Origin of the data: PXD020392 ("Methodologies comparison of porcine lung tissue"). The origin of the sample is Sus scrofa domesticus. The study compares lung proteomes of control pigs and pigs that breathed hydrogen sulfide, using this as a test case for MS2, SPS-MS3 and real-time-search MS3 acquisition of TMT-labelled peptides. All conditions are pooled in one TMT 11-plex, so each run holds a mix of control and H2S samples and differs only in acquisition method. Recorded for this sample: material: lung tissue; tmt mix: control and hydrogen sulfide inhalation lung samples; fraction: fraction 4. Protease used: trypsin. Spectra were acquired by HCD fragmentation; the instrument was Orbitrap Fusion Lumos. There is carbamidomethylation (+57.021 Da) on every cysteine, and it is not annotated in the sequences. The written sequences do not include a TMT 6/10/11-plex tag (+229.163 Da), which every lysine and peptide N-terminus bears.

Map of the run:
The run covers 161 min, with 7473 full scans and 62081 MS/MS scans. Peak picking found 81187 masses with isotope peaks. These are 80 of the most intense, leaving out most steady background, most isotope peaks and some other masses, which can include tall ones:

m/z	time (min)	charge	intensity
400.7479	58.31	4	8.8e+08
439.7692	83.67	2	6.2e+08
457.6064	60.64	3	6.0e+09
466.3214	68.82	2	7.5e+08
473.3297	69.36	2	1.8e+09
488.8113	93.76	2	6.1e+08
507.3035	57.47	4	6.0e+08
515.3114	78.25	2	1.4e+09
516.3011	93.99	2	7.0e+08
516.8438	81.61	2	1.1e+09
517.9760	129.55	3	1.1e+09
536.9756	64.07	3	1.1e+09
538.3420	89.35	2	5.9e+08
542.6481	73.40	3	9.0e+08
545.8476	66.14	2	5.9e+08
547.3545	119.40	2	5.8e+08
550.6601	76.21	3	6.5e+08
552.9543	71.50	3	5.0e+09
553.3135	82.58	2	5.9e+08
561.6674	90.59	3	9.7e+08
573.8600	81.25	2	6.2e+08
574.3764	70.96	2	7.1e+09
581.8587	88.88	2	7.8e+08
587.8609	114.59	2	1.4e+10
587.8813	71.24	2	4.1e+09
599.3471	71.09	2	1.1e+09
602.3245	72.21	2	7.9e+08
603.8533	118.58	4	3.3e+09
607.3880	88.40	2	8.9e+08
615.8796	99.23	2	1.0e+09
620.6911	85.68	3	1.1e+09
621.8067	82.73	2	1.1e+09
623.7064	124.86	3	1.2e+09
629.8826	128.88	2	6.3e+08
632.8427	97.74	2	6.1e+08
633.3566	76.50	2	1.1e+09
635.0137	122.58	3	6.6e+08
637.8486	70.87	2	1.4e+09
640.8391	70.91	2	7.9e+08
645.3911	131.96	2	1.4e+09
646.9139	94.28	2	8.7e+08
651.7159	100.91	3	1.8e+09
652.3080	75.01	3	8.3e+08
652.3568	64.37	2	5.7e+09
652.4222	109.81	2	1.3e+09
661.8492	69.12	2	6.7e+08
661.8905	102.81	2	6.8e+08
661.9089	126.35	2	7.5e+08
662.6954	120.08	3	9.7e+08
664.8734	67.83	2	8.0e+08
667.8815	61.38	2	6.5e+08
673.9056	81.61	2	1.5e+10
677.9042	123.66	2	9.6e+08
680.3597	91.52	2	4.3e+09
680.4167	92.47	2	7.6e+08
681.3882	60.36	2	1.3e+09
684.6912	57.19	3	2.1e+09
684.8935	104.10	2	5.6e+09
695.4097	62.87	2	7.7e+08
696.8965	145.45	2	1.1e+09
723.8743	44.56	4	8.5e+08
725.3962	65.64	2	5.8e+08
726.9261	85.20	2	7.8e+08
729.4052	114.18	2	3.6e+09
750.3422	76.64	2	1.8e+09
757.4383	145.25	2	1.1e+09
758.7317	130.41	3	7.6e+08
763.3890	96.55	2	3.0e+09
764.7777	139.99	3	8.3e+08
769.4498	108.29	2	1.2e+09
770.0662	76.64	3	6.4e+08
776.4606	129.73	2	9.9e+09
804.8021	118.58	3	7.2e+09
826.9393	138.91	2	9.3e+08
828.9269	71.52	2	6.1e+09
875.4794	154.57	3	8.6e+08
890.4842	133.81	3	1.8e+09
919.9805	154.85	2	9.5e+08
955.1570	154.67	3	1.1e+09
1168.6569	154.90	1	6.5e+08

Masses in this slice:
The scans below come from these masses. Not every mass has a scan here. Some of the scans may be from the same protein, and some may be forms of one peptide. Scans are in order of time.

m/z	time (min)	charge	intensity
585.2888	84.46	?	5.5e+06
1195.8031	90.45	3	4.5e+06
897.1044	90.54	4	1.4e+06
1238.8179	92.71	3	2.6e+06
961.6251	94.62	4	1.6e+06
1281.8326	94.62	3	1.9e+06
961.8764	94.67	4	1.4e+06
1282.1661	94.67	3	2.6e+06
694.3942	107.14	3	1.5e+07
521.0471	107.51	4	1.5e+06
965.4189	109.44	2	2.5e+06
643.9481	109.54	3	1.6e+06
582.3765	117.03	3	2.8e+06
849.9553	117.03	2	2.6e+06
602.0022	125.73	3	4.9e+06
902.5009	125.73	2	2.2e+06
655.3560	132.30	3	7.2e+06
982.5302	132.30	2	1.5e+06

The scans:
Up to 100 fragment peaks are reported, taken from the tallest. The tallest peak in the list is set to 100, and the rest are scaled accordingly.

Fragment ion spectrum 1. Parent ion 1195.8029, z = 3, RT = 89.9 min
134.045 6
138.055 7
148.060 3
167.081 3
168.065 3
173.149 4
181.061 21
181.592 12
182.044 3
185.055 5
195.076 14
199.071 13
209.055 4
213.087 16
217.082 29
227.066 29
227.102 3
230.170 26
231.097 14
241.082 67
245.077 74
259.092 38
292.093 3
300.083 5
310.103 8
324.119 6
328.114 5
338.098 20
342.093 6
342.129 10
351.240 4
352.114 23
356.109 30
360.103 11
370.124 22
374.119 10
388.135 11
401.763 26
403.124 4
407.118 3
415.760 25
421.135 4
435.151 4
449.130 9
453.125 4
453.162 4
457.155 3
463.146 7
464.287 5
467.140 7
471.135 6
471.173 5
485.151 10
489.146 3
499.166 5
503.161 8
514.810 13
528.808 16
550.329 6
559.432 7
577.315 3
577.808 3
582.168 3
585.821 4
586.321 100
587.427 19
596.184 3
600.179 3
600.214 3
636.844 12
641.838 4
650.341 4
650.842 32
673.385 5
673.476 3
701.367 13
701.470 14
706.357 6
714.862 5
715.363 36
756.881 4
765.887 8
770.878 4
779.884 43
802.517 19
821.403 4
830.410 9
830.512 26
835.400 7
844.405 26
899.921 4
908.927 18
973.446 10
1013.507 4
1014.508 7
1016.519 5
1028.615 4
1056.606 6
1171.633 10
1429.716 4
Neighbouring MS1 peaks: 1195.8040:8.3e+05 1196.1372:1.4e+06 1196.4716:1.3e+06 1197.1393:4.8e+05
Rank 1: KNEPEDEEEEEEEEEDEDEEEEDED (firm)
Protein: High mobility group protein B2 (HMGB2, P17741)
What each peak is:
586.321 → b6(2+)
245.077 → y2-H2O
241.082 → internal-EE-H2O
779.884 → b9(2+)
259.092 → internal-EE
715.363 → b8(2+)
650.842 → b7(2+)
356.109 → internal-EDE-H2O
830.512 → b3
230.170 → cleaved tag
844.405 → b10(2+)
415.760 → b3(2+)
370.124 → internal-EEE-H2O
802.517 → a3
587.427 → b1
908.927 → b11(2+)
528.808 → b5(2+)
701.470 → b2
231.097 → internal-EE-CO
360.103 → y3-H2O
388.135 → internal-EEE
1171.633 → b6
342.129 → internal-PED
973.446 → b12(2+)
374.119 → internal-EDE
503.161 → internal-EDEE
835.400 → b10-H2O(2+)
559.432 → a1
324.119 → internal-PED-H2O
1056.606 → b5
134.045 → y1
706.357 → b8-H2O(2+)
464.287 → b4(2+)
471.173 → internal-EPED
770.878 → b9-H2O(2+)
351.240 → b2(2+)
899.921 → b11-H2O(2+)
641.838 → b7-H2O(2+)
1429.716 → b8
1028.615 → a5
489.146 → y4-H2O
227.102 → internal-EP
673.476 → a2
577.808 → b6-NH3(2+)
600.214 → internal-PEDEE
577.315 → b6-H2O(2+)

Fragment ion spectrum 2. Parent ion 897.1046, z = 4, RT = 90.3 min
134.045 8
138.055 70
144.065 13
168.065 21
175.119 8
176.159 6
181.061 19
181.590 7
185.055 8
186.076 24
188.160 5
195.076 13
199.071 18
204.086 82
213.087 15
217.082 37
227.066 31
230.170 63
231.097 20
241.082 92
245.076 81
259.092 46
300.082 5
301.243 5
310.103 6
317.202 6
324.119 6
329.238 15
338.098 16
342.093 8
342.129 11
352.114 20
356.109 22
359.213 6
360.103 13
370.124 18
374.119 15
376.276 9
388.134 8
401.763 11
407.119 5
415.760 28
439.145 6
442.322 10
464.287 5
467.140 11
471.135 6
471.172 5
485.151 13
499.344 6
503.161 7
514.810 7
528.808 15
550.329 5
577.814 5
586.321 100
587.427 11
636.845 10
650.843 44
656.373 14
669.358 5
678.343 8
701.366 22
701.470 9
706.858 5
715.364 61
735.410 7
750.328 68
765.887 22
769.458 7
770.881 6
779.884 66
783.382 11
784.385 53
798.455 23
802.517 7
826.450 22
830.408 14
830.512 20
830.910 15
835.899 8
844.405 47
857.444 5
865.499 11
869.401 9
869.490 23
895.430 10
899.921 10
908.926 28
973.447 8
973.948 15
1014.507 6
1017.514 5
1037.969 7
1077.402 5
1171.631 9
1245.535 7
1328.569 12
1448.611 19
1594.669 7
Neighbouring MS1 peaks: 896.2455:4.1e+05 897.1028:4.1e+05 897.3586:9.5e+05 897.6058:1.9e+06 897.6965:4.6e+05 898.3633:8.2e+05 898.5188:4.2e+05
The same neutral mass as scan 1, in a different charge state and at about the same time. Recurring here: that scan's b6(2+), b7(2+), b8(2+), b9(2+), b10(2+), b11(2+), b12(2+) and y1.
Rank 1: KNEPEDEEEEEEEEEDEDEEEEDED (firm)
Protein: High mobility group protein B2 (HMGB2, P17741)
What each peak is:
586.321 → b6(2+)
245.076 → y2-H2O
779.884 → b9(2+)
230.170 → cleaved tag
715.364 → b8(2+)
844.405 → b10(2+)
650.843 → b7(2+)
908.926 → b11(2+)
415.760 → b3(2+)
356.109 → internal-EDE-H2O
830.512 → b3
370.124 → internal-EEE-H2O
374.119 → internal-EDE
528.808 → b5(2+)
973.948 → b12(2+) M+1
360.103 → y3-H2O
587.427 → b1
342.129 → internal-PED
899.921 → b11-H2O(2+)
701.470 → b2
1171.631 → b6
835.899 → b10-NH3(2+)
388.134 → internal-EEE
134.045 → y1
973.447 → b12(2+)
802.517 → a3
1037.969 → b13(2+)
503.161 → internal-EDEE
324.119 → internal-PED-H2O
770.881 → b9-H2O(2+)
471.172 → internal-EPED
464.287 → b4(2+)

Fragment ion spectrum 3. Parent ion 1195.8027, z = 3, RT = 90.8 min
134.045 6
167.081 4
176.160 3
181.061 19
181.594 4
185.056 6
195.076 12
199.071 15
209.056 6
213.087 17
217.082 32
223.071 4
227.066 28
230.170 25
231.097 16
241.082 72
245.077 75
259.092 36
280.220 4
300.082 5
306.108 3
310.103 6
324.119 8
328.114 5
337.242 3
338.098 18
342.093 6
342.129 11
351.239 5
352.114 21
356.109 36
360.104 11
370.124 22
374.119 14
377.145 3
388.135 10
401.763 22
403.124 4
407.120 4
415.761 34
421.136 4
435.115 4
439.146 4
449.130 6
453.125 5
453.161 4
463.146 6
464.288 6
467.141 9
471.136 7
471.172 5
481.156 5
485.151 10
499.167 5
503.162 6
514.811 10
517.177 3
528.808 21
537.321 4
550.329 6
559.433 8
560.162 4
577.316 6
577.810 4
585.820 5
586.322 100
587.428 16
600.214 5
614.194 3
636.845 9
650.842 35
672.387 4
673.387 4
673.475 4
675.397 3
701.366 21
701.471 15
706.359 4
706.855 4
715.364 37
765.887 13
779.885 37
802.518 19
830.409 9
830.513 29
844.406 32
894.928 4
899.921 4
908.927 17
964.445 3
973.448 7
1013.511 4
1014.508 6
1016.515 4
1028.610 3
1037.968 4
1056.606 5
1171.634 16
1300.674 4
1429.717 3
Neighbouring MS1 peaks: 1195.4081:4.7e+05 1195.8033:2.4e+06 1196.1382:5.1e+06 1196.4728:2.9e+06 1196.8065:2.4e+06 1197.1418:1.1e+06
The same precursor as scan 1. Recurring here: that scan's b7(2+), b8, b8(2+), b9(2+), b10(2+), b11(2+), b12(2+) and y1.
Rank 1: KNEPEDEEEEEEEEEDEDEEEEDED (firm)
Protein: High mobility group protein B2 (HMGB2, P17741)
What each peak is:
586.322 → b6(2+)
245.077 → y2-H2O
241.082 → internal-EE-H2O
715.364 → b8(2+)
779.885 → b9(2+)
259.092 → internal-EE
356.109 → internal-EDE-H2O
650.842 → b7(2+)
415.761 → b3(2+)
844.406 → b10(2+)
830.513 → b3
230.170 → cleaved tag
370.124 → internal-EEE-H2O
528.808 → b5(2+)
802.518 → a3
908.927 → b11(2+)
587.428 → b1
231.097 → internal-EE-CO
1171.634 → b6
701.471 → b2
374.119 → internal-EDE
360.104 → y3-H2O
342.129 → internal-PED
388.135 → internal-EEE
559.433 → a1
324.119 → internal-PED-H2O
973.448 → b12(2+)
503.162 → internal-EDEE
134.045 → y1
464.288 → b4(2+)
577.316 → b6-H2O(2+)
471.172 → internal-EPED
351.239 → b2(2+)
1056.606 → b5
600.214 → internal-PEDEE
577.810 → b6-NH3(2+)
1300.674 → b7
1037.968 → b13(2+)
706.855 → b8-NH3(2+)
706.359 → b8-H2O(2+)
899.921 → b11-H2O(2+)
673.475 → a2
964.445 → b12-H2O(2+)
517.177 → internal-EEEE
1429.717 → b8
1028.610 → a5

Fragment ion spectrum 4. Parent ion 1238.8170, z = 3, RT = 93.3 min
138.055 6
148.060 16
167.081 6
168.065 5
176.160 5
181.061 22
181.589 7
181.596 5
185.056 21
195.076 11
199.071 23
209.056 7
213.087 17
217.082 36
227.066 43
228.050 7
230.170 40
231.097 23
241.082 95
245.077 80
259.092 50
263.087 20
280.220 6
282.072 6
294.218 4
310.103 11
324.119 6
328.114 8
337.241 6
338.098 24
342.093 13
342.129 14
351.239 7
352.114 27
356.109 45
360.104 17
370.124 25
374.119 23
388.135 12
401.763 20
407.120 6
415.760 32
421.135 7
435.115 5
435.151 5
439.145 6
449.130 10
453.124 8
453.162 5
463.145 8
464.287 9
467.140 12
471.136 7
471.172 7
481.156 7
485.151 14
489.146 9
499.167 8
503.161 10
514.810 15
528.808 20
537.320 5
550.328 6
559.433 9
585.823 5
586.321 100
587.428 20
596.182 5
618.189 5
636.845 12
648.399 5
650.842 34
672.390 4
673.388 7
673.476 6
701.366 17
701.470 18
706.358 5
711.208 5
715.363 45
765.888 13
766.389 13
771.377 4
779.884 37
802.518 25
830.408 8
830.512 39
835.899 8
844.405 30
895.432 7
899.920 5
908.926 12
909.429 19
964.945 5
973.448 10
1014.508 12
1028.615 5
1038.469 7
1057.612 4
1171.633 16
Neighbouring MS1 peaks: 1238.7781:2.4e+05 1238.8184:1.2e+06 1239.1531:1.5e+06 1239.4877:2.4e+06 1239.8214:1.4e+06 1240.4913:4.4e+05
Relative to scan 2, the neutral mass is about 129.04 Da heavier. Recurring here: scan 2's b6, b6(2+), b7(2+), b8(2+), b9(2+), b10(2+), b11(2+) and b12(2+). Shifted by that mass: scan 2's y1 to 263.087 (y2 here).
Rank 1: KNEPEDEEEEEEEEEDEDEEEEDEDE (firm)
Protein: High mobility group protein B2 (HMGB2, P17741)
What each peak is:
586.321 → b6(2+)
241.082 → internal-EE-H2O
245.077 → y2-H2O
259.092 → internal-EE
715.363 → b8(2+)
230.170 → cleaved tag
830.512 → b3
779.884 → b9(2+)
650.842 → b7(2+)
415.760 → b3(2+)
844.405 → b10(2+)
370.124 → internal-EEE-H2O
802.518 → a3
374.119 → y3-H2O
231.097 → internal-EE-CO
528.808 → b5(2+)
587.428 → b1
263.087 → y2
909.429 → b11(2+) M+1
701.470 → b2
360.104 → internal-DED
1171.633 → b6
148.060 → y1
342.129 → internal-PED
342.093 → internal-DED-H2O
388.135 → internal-EEE
908.926 → b11(2+)
973.448 → b12(2+)
503.161 → internal-EDEE
489.146 → y4-H2O
464.287 → b4(2+)
559.433 → a1
835.899 → b10-NH3(2+)
351.239 → b2(2+)
471.172 → internal-EPED
324.119 → internal-PED-H2O
673.476 → a2
899.920 → b11-H2O(2+)
618.189 → y5-H2O
706.358 → b8-H2O(2+)
771.377 → b9-NH3(2+)
294.218 → b1(2+)

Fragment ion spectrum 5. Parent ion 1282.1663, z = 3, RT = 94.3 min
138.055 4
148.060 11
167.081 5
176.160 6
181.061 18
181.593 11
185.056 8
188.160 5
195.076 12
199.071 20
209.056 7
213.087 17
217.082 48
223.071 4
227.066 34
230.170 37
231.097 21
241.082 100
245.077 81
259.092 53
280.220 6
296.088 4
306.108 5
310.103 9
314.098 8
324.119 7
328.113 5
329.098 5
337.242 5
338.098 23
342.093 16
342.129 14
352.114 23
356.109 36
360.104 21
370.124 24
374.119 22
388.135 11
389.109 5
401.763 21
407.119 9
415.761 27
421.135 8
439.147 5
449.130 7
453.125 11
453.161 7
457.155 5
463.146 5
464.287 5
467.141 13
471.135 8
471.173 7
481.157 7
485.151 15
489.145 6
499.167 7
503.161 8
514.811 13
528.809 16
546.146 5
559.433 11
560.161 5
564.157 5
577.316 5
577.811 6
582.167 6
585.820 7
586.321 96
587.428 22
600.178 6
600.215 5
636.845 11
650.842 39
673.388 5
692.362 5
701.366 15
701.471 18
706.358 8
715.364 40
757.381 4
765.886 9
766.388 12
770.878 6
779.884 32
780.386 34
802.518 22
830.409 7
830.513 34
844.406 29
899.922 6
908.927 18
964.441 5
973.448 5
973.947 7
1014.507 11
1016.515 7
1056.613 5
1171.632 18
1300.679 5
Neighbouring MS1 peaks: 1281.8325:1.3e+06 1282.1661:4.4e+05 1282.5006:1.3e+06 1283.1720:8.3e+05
Rank 1: KNEPEDEEEEEEEEEDEDEEEEDEDEE at M+1 (firm)
Protein: High mobility group protein B2 (HMGB2, P17741)
What each peak is:
586.321 → b6(2+)
259.092 → y2-H2O
715.364 → b8(2+)
650.842 → b7(2+)
230.170 → cleaved tag
830.513 → b3
780.386 → b9(2+) M+1
779.884 → b9(2+)
844.406 → b10(2+)
415.761 → b3(2+)
370.124 → internal-EEE-H2O
802.518 → a3
374.119 → y3-H2O
587.428 → b1
360.104 → internal-DED
1171.632 → b6
908.927 → b11(2+)
701.471 → b2
528.809 → b5(2+)
342.093 → internal-DED-H2O
342.129 → internal-PED
559.433 → a1
148.060 → y1
388.135 → internal-EEE
503.161 → y4-H2O
706.358 → b8-H2O(2+)
471.173 → internal-EPED
324.119 → internal-PED-H2O
973.947 → b12(2+) M+1
577.811 → b6-NH3(2+)
770.878 → b9-H2O(2+)
489.145 → internal-EDED
899.922 → b11-H2O(2+)
464.287 → b4(2+)
577.316 → b6-H2O(2+)
1056.613 → b5
973.448 → b12(2+)
1300.679 → b7
964.441 → b12-H2O(2+)
600.215 → internal-PEDEE

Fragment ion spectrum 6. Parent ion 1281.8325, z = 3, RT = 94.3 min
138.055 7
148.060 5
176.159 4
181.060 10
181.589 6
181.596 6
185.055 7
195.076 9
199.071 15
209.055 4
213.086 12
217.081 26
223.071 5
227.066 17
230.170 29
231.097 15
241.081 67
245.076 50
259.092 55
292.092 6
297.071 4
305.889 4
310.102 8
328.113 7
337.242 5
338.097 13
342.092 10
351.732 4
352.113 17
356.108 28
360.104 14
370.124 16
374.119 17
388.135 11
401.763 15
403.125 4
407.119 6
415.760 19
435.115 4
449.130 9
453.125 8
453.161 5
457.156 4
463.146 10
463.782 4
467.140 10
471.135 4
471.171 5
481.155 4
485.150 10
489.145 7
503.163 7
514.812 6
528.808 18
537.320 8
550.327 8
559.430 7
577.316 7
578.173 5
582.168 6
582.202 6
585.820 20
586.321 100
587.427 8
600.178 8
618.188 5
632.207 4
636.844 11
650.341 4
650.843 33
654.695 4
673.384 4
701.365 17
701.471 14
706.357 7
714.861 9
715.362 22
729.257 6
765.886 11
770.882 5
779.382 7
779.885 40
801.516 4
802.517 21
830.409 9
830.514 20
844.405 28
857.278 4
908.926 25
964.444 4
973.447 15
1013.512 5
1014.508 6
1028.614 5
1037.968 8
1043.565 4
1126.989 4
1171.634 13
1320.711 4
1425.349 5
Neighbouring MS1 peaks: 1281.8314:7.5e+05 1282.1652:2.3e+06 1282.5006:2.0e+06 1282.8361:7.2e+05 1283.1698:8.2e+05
Relative to scan 4, this peptide measures about 129.05 Da heavier. The peaks in common include scan 4's b6(2+), b7(2+), b8(2+), b9(2+), b10(2+), b11(2+), b12(2+) and y1.
Rank 1: KNEPEDEEEEEEEEEDEDEEEEDEDEE (firm)
Protein: High mobility group protein B2 (HMGB2, P17741)
What each peak is:
586.321 → b6(2+)
259.092 → y2-H2O
245.076 → internal-ED
779.885 → b9(2+)
650.843 → b7(2+)
230.170 → cleaved tag
844.405 → b10(2+)
217.081 → internal-ED-CO
908.926 → b11(2+)
715.362 → b8(2+)
802.517 → a3
830.514 → b3
415.760 → b3(2+)
528.808 → b5(2+)
227.066 → internal-ED-H2O
374.119 → y3-H2O
370.124 → internal-EEE-H2O
973.447 → b12(2+)
360.104 → internal-DED
701.471 → b2
1171.634 → b6
388.135 → internal-EEE
342.092 → internal-DED-H2O
1037.968 → b13(2+)
587.427 → b1
577.316 → b6-H2O(2+)
706.357 → b8-H2O(2+)
559.430 → a1
489.145 → internal-EDED
503.163 → y4-H2O
729.257 → internal-PEDEEE
471.171 → internal-EPED
770.882 → b9-H2O(2+)
618.188 → y5-H2O
148.060 → y1
964.444 → b12-H2O(2+)

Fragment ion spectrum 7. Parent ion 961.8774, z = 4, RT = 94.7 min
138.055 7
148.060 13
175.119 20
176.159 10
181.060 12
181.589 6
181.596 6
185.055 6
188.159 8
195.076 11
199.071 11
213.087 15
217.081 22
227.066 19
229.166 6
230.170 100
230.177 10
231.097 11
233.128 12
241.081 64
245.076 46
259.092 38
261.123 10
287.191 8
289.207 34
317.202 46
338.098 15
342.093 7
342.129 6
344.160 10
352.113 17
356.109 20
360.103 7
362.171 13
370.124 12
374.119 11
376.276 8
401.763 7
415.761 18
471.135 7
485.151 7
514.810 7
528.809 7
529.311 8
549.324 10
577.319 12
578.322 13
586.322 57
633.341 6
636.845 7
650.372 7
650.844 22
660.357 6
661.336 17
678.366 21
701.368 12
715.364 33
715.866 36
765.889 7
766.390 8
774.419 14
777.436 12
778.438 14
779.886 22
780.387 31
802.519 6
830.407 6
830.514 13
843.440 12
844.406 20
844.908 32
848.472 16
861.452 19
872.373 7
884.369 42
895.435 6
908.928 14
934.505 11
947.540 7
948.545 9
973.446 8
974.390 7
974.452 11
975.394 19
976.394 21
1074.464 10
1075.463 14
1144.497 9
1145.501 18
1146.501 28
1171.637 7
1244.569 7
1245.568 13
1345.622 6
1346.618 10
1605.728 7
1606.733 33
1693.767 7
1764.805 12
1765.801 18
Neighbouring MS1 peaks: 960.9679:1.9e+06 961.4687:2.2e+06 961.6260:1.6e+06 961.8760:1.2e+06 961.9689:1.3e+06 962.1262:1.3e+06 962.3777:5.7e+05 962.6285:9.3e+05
Rank 1: KNEPEDEEEEEEEEEDEDEEEEDEDEE at M+1 (good)
Protein: High mobility group protein B2 (HMGB2, P17741)
What each peak is:
230.170 → cleaved tag
586.322 → b6(2+)
259.092 → y2-H2O
715.866 → b8(2+) M+1
715.364 → b8(2+)
844.908 → b10(2+) M+1
780.387 → b9(2+) M+1
779.886 → b9(2+)
650.844 → b7(2+)
844.406 → b10(2+)
415.761 → b3(2+)
908.928 → b11(2+)
830.514 → b3
148.060 → y1
577.319 → b6-H2O(2+)
374.119 → y3-H2O
973.446 → b12(2+)
529.311 → b5(2+) M+1
528.809 → b5(2+)
1171.637 → b6
802.519 → a3

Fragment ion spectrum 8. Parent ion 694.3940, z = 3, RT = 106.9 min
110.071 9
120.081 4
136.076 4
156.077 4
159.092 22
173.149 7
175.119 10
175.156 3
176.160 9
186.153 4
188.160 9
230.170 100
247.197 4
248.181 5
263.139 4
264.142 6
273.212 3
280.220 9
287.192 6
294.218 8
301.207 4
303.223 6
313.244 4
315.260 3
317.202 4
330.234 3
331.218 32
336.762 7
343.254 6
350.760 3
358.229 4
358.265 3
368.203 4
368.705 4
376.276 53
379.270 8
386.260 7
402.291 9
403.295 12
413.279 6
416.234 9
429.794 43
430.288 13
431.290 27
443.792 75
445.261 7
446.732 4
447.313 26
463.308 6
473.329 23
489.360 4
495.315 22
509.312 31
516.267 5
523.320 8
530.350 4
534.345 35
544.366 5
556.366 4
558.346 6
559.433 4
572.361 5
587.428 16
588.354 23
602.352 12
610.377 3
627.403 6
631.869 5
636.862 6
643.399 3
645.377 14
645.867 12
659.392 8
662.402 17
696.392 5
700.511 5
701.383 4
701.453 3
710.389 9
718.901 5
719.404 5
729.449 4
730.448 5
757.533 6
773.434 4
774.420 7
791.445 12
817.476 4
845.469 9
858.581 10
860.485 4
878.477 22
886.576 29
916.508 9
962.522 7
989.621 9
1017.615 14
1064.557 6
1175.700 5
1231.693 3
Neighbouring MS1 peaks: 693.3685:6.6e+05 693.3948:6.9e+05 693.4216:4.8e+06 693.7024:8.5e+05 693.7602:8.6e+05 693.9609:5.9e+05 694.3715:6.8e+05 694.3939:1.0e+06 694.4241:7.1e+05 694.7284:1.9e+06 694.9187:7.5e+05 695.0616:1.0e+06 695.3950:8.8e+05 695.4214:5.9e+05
Rank 1: KLGEMWSEQSAK (firm)
Protein: High mobility group protein B2 (HMGB2, P17741)
What each peak is:
230.170 → cleaved tag
443.792 → b4(2+)
376.276 → y1
534.345 → y3
509.312 → b5(2+)
886.576 → b4
447.313 → y2
878.477 → y6
159.092 → Imm-W
662.402 → y4
587.428 → b1
645.377 → y4-NH3
1017.615 → b5
430.288 → y2-NH3
602.352 → b6(2+)
645.867 → b7(2+)
791.445 → y5
858.581 → a4
710.389 → b8(2+)
989.621 → a5
294.218 → b1(2+)
379.270 → b3(2+)
774.420 → b9(2+)
1064.557 → y7
636.862 → b7-H2O(2+)
757.533 → b3
700.511 → b2
773.434 → y5-H2O
559.433 → a1
701.383 → b8-H2O(2+)
350.760 → b2(2+)
358.265 → y1-H2O

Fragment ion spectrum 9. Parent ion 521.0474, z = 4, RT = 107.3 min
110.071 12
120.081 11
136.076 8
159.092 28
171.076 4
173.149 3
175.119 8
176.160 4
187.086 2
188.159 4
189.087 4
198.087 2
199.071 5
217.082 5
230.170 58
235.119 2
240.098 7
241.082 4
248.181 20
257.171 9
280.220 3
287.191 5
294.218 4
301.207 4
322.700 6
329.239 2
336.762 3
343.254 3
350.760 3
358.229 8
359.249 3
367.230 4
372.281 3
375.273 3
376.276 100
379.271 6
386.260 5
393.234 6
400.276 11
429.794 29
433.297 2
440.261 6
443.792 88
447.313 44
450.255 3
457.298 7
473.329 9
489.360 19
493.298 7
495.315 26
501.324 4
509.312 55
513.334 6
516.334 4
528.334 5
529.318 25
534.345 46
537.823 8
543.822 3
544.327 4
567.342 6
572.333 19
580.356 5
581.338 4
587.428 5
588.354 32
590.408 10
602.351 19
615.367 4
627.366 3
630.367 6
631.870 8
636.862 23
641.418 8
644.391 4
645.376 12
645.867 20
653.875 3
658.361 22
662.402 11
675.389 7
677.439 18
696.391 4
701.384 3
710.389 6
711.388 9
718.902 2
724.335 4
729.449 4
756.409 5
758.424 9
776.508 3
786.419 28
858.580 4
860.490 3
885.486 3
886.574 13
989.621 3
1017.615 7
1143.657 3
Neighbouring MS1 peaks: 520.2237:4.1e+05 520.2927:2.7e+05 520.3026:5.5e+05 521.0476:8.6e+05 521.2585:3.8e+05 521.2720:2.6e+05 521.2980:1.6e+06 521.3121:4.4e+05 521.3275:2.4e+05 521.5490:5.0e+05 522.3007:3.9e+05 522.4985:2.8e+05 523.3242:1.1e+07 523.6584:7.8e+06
Same neutral mass as scan 8, in a different charge state and at about the same time. The peaks in common include scan 8's b5(2+), b6(2+), b7(2+), b8(2+), y1, y2, y3 and y4.
Rank 1: KLGEMWSEQSAK (firm)
Protein: High mobility group protein B2 (HMGB2, P17741)
What each peak is:
376.276 → y1
443.792 → b4(2+)
230.170 → cleaved tag
509.312 → b5(2+)
534.345 → y3
447.313 → y2
159.092 → Imm-W
636.862 → b7-H2O(2+)
645.867 → b7(2+)
602.351 → b6(2+)
886.574 → b4
645.376 → y4-NH3
662.402 → y4
1017.615 → b5
322.700 → y4-H2O(2+)
379.271 → b3(2+)
710.389 → b8(2+)
199.071 → internal-SE-H2O
217.082 → internal-SE
587.428 → b1
644.391 → y4-H2O
516.334 → y3-H2O
189.087 → internal-SE-CO
858.580 → a4
294.218 → b1(2+)
701.384 → b8-H2O(2+)
359.249 → y1-NH3
989.621 → a5
350.760 → b2(2+)

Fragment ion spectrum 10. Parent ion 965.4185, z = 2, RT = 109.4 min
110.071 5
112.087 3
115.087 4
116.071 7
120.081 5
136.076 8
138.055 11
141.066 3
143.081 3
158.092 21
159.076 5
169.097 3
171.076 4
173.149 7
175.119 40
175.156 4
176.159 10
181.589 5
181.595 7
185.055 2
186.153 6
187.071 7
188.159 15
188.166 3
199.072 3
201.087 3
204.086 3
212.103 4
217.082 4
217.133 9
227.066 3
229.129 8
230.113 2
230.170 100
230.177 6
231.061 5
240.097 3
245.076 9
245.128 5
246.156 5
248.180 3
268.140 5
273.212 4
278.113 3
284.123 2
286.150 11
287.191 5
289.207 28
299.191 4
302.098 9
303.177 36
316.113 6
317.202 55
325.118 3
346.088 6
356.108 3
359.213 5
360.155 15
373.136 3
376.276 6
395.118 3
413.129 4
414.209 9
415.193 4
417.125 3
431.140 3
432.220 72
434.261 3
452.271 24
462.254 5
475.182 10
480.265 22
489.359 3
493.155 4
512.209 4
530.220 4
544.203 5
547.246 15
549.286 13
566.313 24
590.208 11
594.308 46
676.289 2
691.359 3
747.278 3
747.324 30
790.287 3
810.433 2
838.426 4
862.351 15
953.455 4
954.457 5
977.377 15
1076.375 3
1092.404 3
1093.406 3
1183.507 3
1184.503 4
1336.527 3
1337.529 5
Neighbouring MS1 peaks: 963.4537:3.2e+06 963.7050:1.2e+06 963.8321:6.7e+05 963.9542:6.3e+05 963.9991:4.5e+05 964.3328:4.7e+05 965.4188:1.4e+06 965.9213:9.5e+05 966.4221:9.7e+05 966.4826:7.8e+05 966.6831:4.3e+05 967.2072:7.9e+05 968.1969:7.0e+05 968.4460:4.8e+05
Rank 1: SYNPFDDDAEDEGAR (firm)
Protein: Synaptosomal-associated protein 29 (A0A4X1UYS3)
What each peak is:
230.170 → cleaved tag
432.220 → y4
317.202 → b1
594.308 → b3
175.119 → y1
303.177 → y3
747.324 → y7
289.207 → a1
566.313 → a3
452.271 → a2
480.265 → b2
158.092 → y1-NH3
862.351 → y8
547.246 → y5
360.155 → internal-PFD
977.377 → y9
590.208 → internal-PFDDD
286.150 → y3-NH3
475.182 → internal-PFDD
217.133 → internal-PF-CO
414.209 → y4-H2O
302.098 → internal-DDA
245.076 → internal-ED
229.129 → y2-NH3
136.076 → Imm-Y
187.071 → internal-DA
346.088 → internal-DDD
316.113 → internal-DAE
231.061 → internal-DD
159.076 → internal-DA-CO
120.081 → Imm-F
954.457 → b6 M+1
246.156 → y2
462.254 → b2-H2O
245.128 → internal-PF
1337.529 → y12 M+1
953.455 → b6
217.082 → internal-ED-CO
493.155 → internal-FDDD
415.193 → y4-NH3
530.220 → y5-NH3
1184.503 → b8 M+1
838.426 → b5
212.103 → internal-NP
431.140 → internal-DDAE
1183.507 → b8
1336.527 → y12
201.087 → internal-AE
112.087 → Imm-R-NH3
278.113 → internal-YN
1093.406 → y10 M+1
227.066 → internal-ED-H2O
1092.404 → y10
417.125 → internal-DDDA
691.359 → b4
373.136 → internal-DEGA
810.433 → a5
676.289 → y6

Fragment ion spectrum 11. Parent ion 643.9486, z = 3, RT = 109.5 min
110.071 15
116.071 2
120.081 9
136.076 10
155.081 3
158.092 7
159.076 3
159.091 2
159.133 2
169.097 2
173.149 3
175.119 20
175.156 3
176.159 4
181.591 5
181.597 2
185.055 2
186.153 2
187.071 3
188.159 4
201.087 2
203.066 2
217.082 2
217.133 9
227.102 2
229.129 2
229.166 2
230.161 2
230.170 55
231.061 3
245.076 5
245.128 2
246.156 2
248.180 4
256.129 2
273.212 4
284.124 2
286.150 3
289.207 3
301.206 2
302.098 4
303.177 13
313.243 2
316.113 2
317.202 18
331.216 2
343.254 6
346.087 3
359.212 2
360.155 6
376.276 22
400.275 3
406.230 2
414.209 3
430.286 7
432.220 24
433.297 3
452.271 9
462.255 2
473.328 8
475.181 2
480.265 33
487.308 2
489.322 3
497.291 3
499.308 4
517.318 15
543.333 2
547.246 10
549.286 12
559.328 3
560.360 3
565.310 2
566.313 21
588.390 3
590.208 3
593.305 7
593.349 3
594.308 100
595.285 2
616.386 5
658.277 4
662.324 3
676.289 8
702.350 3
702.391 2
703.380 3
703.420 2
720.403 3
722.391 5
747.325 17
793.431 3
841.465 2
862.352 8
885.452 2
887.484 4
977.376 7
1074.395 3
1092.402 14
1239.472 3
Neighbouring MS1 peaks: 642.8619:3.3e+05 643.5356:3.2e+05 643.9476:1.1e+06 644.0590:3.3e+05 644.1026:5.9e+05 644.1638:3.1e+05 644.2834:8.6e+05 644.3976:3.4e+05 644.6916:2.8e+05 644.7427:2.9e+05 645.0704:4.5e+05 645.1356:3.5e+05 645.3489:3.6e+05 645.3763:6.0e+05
Same neutral mass as scan 10, at another charge and at about the same time. The peaks in common include that scan's y3, y4, y5, y6, y7, y8, y9 and y10.
Rank 1: SYNPFDDDAEDEGAR (firm)
Protein: Synaptosomal-associated protein 29 (A0A4X1UYS3)
What each peak is:
594.308 → b3
230.170 → cleaved tag
480.265 → b2
432.220 → y4
566.313 → a3
175.119 → y1
317.202 → b1
747.325 → y7
1092.402 → y10
303.177 → y3
136.076 → Imm-Y
547.246 → y5
120.081 → Imm-F
452.271 → a2
217.133 → internal-PF-CO
862.352 → y8
676.289 → y6
977.376 → y9
158.092 → y1-NH3
360.155 → internal-PFD
245.076 → internal-ED
658.277 → y6-H2O
302.098 → internal-DDA
289.207 → a1
286.150 → y3-NH3
231.061 → internal-DD
1074.395 → y10-H2O
159.076 → internal-DA-CO
414.209 → y4-H2O
187.071 → internal-DA
590.208 → internal-PFDDD
346.087 → internal-DDD
1239.472 → y11
229.129 → y2-NH3
245.128 → internal-PF
246.156 → y2
203.066 → internal-DD-CO
462.255 → b2-H2O
316.113 → internal-DAE
217.082 → internal-ED-CO
475.181 → internal-PFDD
201.087 → internal-AE

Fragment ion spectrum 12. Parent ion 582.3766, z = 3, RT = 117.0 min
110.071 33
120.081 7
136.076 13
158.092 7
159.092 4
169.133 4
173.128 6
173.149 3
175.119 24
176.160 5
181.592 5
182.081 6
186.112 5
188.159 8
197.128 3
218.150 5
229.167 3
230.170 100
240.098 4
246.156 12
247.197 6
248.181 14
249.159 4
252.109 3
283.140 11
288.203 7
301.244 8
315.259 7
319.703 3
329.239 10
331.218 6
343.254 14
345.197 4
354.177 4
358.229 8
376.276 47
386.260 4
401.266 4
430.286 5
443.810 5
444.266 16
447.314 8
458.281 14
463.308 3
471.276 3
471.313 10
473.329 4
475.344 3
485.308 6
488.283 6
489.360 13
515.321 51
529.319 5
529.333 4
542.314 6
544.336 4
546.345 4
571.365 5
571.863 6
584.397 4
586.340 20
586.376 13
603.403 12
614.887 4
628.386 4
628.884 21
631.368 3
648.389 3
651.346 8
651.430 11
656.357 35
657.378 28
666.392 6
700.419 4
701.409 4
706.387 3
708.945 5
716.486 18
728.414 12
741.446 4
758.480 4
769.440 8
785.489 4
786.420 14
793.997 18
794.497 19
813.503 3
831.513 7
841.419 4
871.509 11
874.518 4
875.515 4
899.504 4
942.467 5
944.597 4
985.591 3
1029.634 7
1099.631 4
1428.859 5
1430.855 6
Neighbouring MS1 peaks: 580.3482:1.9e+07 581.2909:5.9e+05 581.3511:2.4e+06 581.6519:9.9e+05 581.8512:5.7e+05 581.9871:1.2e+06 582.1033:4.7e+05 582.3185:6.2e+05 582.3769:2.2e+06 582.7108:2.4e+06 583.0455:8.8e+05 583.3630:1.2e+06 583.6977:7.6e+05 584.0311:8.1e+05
Rank 1: VDKLDINIK (firm)
Protein: Synaptosomal-associated protein 29 (A0A4X1UYS3)
What each peak is:
230.170 → cleaved tag
515.321 → b5(2+)
376.276 → y1
628.884 → b7(2+)
716.486 → y4
444.266 → b2
489.360 → y2
586.376 → y3-NH3
603.403 → y3
651.430 → y7(2+)
329.239 → b1
301.244 → a1
831.513 → y5
1029.634 → b5
571.863 → b6(2+)
708.945 → y8(2+)
401.266 → b3(2+)
944.597 → y6
813.503 → y5-H2O

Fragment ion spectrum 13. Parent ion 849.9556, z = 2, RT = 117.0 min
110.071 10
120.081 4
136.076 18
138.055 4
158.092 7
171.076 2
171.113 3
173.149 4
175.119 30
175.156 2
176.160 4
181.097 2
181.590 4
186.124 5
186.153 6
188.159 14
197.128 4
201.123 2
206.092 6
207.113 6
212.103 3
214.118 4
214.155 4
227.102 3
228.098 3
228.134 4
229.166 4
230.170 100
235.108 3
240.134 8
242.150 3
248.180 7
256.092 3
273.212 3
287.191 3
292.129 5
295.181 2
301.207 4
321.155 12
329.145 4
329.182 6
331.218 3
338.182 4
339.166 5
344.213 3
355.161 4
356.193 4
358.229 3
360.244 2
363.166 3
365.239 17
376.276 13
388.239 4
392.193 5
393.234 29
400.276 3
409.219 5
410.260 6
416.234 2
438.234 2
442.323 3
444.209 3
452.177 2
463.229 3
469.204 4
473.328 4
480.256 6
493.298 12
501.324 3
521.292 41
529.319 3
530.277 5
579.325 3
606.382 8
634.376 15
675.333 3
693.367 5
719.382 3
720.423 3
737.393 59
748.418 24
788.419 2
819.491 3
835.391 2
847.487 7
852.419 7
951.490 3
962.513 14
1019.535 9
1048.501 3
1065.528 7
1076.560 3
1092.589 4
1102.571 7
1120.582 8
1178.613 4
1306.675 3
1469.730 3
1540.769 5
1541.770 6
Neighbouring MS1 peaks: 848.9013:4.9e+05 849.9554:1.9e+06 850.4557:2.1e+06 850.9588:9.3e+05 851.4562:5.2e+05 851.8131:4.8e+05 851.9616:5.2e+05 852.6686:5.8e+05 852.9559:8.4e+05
Rank 1: YQINVDGTVAAYR (firm)
Protein: KDEL motif-containing protein 1 isoform 1 (A0A480VW32)
What each peak is:
230.170 → cleaved tag
737.393 → y7
521.292 → b2
175.119 → y1
393.234 → b1
748.418 → b4
136.076 → Imm-Y
365.239 → a1
634.376 → b3
962.513 → b6
493.298 → a2
321.155 → y2-NH3
1019.535 → b7
1120.582 → b8
606.382 → a3
158.092 → y1-NH3
1102.571 → b8-H2O
1065.528 → y10
852.419 → y8
847.487 → b5
207.113 → internal-AY-CO
329.182 → internal-GTVA
480.256 → y4
409.219 → y3
392.193 → y3-NH3
186.124 → internal-NV-CO
356.193 → internal-QIN
1178.613 → y11
228.134 → internal-IN
338.182 → y2
329.145 → internal-NVD
214.155 → internal-QI-CO
1092.589 → a8
214.118 → internal-NV
1048.501 → y10-NH3
235.108 → internal-AY
242.150 → internal-QI
719.382 → y7-H2O
720.423 → a4
171.113 → internal-VA
579.325 → y5
1306.675 → y12
819.491 → a5
463.229 → y4-NH3
951.490 → y9
201.123 → internal-TV
835.391 → y8-NH3

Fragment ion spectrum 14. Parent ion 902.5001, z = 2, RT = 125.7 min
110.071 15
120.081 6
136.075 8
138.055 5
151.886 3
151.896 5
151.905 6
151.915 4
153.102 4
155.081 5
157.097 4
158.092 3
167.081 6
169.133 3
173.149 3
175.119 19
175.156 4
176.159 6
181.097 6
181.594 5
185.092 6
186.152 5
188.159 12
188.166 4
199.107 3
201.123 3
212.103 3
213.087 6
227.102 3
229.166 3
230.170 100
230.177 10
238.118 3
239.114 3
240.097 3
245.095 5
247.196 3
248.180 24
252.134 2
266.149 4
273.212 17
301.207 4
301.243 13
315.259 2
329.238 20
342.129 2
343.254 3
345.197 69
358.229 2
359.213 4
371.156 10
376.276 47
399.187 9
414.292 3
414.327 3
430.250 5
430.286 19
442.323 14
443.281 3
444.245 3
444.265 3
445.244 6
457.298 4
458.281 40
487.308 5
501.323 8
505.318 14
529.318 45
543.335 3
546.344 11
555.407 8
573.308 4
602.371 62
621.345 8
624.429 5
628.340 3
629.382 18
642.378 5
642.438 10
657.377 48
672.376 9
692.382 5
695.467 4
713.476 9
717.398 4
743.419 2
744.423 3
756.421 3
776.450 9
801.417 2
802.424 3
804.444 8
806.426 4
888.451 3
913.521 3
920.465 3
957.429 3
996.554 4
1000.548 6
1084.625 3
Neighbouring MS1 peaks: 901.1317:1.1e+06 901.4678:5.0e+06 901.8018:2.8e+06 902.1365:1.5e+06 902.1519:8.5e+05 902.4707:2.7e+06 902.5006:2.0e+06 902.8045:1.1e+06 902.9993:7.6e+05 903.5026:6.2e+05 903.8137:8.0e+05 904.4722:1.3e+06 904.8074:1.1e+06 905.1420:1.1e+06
Rank 1: DLAQFPSVDPEK (good)
Protein: KDEL motif-containing protein 1 isoform 1 (A0A480VW32)
What each peak is:
230.170 → cleaved tag
345.197 → b1
602.371 → y3
657.377 → b4
376.276 → y1
529.318 → b3
458.281 → b2
430.286 → a2
629.382 → a4
505.318 → y2
399.187 → internal-PSVD
776.450 → a5
501.323 → a3
804.444 → b5
1000.548 → y7
120.081 → Imm-F
487.308 → y2-H2O
717.398 → y4
342.129 → internal-DPE

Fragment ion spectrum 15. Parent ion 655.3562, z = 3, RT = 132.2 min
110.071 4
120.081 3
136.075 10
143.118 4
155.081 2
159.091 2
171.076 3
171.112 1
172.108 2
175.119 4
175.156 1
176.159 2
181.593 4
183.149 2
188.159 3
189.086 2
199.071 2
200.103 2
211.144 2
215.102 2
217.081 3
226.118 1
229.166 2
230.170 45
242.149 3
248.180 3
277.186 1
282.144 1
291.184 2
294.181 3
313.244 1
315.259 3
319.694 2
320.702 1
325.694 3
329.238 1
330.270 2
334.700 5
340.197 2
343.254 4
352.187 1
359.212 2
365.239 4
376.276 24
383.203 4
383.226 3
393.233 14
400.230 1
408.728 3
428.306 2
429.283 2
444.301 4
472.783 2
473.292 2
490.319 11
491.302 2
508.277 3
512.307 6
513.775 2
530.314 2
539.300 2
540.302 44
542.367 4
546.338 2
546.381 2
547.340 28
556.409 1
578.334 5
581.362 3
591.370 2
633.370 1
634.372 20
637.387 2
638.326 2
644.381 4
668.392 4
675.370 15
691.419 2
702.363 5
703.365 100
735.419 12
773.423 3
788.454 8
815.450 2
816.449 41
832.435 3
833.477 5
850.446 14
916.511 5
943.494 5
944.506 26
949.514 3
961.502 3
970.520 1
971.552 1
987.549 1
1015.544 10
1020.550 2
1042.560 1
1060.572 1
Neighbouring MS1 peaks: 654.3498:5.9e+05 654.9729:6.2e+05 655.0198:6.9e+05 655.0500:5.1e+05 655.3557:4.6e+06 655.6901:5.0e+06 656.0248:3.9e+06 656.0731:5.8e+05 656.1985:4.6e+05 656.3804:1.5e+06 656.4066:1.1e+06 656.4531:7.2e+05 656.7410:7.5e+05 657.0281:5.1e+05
Rank 1: YFYIQAVDTSGNK (firm)
Protein: KDEL motif-containing protein 1 isoform 1 (A0A480VW32)
What each peak is:
703.365 → b3
230.170 → cleaved tag
540.302 → b2
816.449 → b4
547.340 → y3
944.506 → b5
376.276 → y1
634.372 → y4
675.370 → a3
393.233 → b1
850.446 → y6
735.419 → y5
490.319 → y2
136.075 → Imm-Y
1015.544 → b6
788.454 → a4
512.307 → a2
916.511 → a5
365.239 → a1
143.118 → internal-AV-CO
832.435 → y6-H2O
242.149 → internal-IQ
120.081 → Imm-F
171.076 → internal-TS-H2O
949.514 → y7
217.081 → internal-DT
473.292 → y2-NH3
172.108 → internal-QA-CO
215.102 → internal-VD
189.086 → internal-TS
199.071 → internal-DT-H2O
530.314 → y3-NH3
1020.550 → y8
200.103 → internal-QA
359.212 → y5-H2O(2+)
987.549 → a6
171.112 → internal-AV

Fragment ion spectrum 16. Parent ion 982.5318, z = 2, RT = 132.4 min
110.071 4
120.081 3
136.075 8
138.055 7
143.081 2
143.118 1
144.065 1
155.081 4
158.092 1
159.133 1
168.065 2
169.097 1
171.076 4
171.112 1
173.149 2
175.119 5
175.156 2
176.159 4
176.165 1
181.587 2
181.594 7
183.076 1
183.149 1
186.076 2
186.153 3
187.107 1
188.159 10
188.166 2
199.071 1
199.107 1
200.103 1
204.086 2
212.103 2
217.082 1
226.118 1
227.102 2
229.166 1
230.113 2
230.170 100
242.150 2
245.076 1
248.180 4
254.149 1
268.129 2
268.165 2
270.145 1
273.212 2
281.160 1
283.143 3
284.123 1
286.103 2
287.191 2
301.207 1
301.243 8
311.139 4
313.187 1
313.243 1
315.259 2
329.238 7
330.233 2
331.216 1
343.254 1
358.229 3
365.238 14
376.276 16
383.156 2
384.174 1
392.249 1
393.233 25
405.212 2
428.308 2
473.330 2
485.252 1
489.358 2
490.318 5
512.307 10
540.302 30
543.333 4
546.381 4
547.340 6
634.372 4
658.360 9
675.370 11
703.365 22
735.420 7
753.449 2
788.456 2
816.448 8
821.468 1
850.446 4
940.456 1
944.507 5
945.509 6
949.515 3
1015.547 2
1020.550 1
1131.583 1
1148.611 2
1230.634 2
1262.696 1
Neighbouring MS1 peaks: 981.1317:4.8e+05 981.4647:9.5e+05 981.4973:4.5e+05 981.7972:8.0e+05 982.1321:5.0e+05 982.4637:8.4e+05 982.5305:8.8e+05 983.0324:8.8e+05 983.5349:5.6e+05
The same neutral mass as scan 15, at another charge and at about the same time. The peaks in common include that scan's y1, y2, y3, y4, y5, y6, y7 and y8.
Rank 1: YFYIQAVDTSGNK (firm)
Protein: KDEL motif-containing protein 1 isoform 1 (A0A480VW32)
What each peak is:
230.170 → cleaved tag
540.302 → b2
393.233 → b1
703.365 → b3
376.276 → y1
365.238 → a1
675.370 → a3
512.307 → a2
816.448 → b4
136.075 → Imm-Y
735.420 → y5
547.340 → y3
945.509 → b5 M+1
944.507 → b5
490.318 → y2
850.446 → y6
634.372 → y4
120.081 → Imm-F
949.515 → y7
788.456 → a4
1015.547 → b6
405.212 → internal-YIQ
1148.611 → y9
1131.583 → y9-NH3
313.187 → internal-IQA
1020.550 → y8

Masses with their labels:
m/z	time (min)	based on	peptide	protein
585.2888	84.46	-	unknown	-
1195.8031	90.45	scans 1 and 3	KNEPEDEEEEEEEEEDEDEEEEDED	HMGB2
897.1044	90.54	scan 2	KNEPEDEEEEEEEEEDEDEEEEDED	HMGB2
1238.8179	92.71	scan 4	KNEPEDEEEEEEEEEDEDEEEEDEDE	HMGB2
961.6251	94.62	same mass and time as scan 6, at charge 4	KNEPEDEEEEEEEEEDEDEEEEDEDEE	HMGB2
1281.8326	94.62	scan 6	KNEPEDEEEEEEEEEDEDEEEEDEDEE	HMGB2
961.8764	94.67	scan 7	KNEPEDEEEEEEEEEDEDEEEEDEDEE at M+1	HMGB2
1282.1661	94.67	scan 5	KNEPEDEEEEEEEEEDEDEEEEDEDEE at M+1	HMGB2
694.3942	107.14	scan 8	KLGEMWSEQSAK	HMGB2
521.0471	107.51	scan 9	KLGEMWSEQSAK	HMGB2
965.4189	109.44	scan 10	SYNPFDDDAEDEGAR	Synaptosomal-associated protein 29 (A0A4X1UYS3)
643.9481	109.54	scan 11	SYNPFDDDAEDEGAR	Synaptosomal-associated protein 29 (A0A4X1UYS3)
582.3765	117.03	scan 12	VDKLDINIK	Synaptosomal-associated protein 29 (A0A4X1UYS3)
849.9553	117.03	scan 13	YQINVDGTVAAYR	KDEL motif-containing protein 1 isoform 1 (A0A480VW32)
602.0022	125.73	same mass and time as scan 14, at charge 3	DLAQFPSVDPEK	KDEL motif-containing protein 1 isoform 1 (A0A480VW32)
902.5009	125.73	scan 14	DLAQFPSVDPEK	KDEL motif-containing protein 1 isoform 1 (A0A480VW32)
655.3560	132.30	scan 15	YFYIQAVDTSGNK	KDEL motif-containing protein 1 isoform 1 (A0A480VW32)
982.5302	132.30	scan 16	YFYIQAVDTSGNK	KDEL motif-containing protein 1 isoform 1 (A0A480VW32)

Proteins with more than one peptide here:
- Scans 1, 2, 3, 4, 5, 6, 7, 8 and 9: 4 peptides of High mobility group protein B2 (HMGB2, P17741). These scans cover residues 128-139 and 184-210 of its 210 residues.
- Scans 10, 11 and 12: 2 peptides of Synaptosomal-associated protein 29 (A0A4X1UYS3). These scans cover residues 66-80 and 300-308 of its 317 residues.
- Scans 13, 14, 15 and 16: 3 peptides of KDEL motif-containing protein 1 isoform 1 (A0A480VW32). These scans cover residues 49-61, 163-174 and 364-376 of its 508 residues.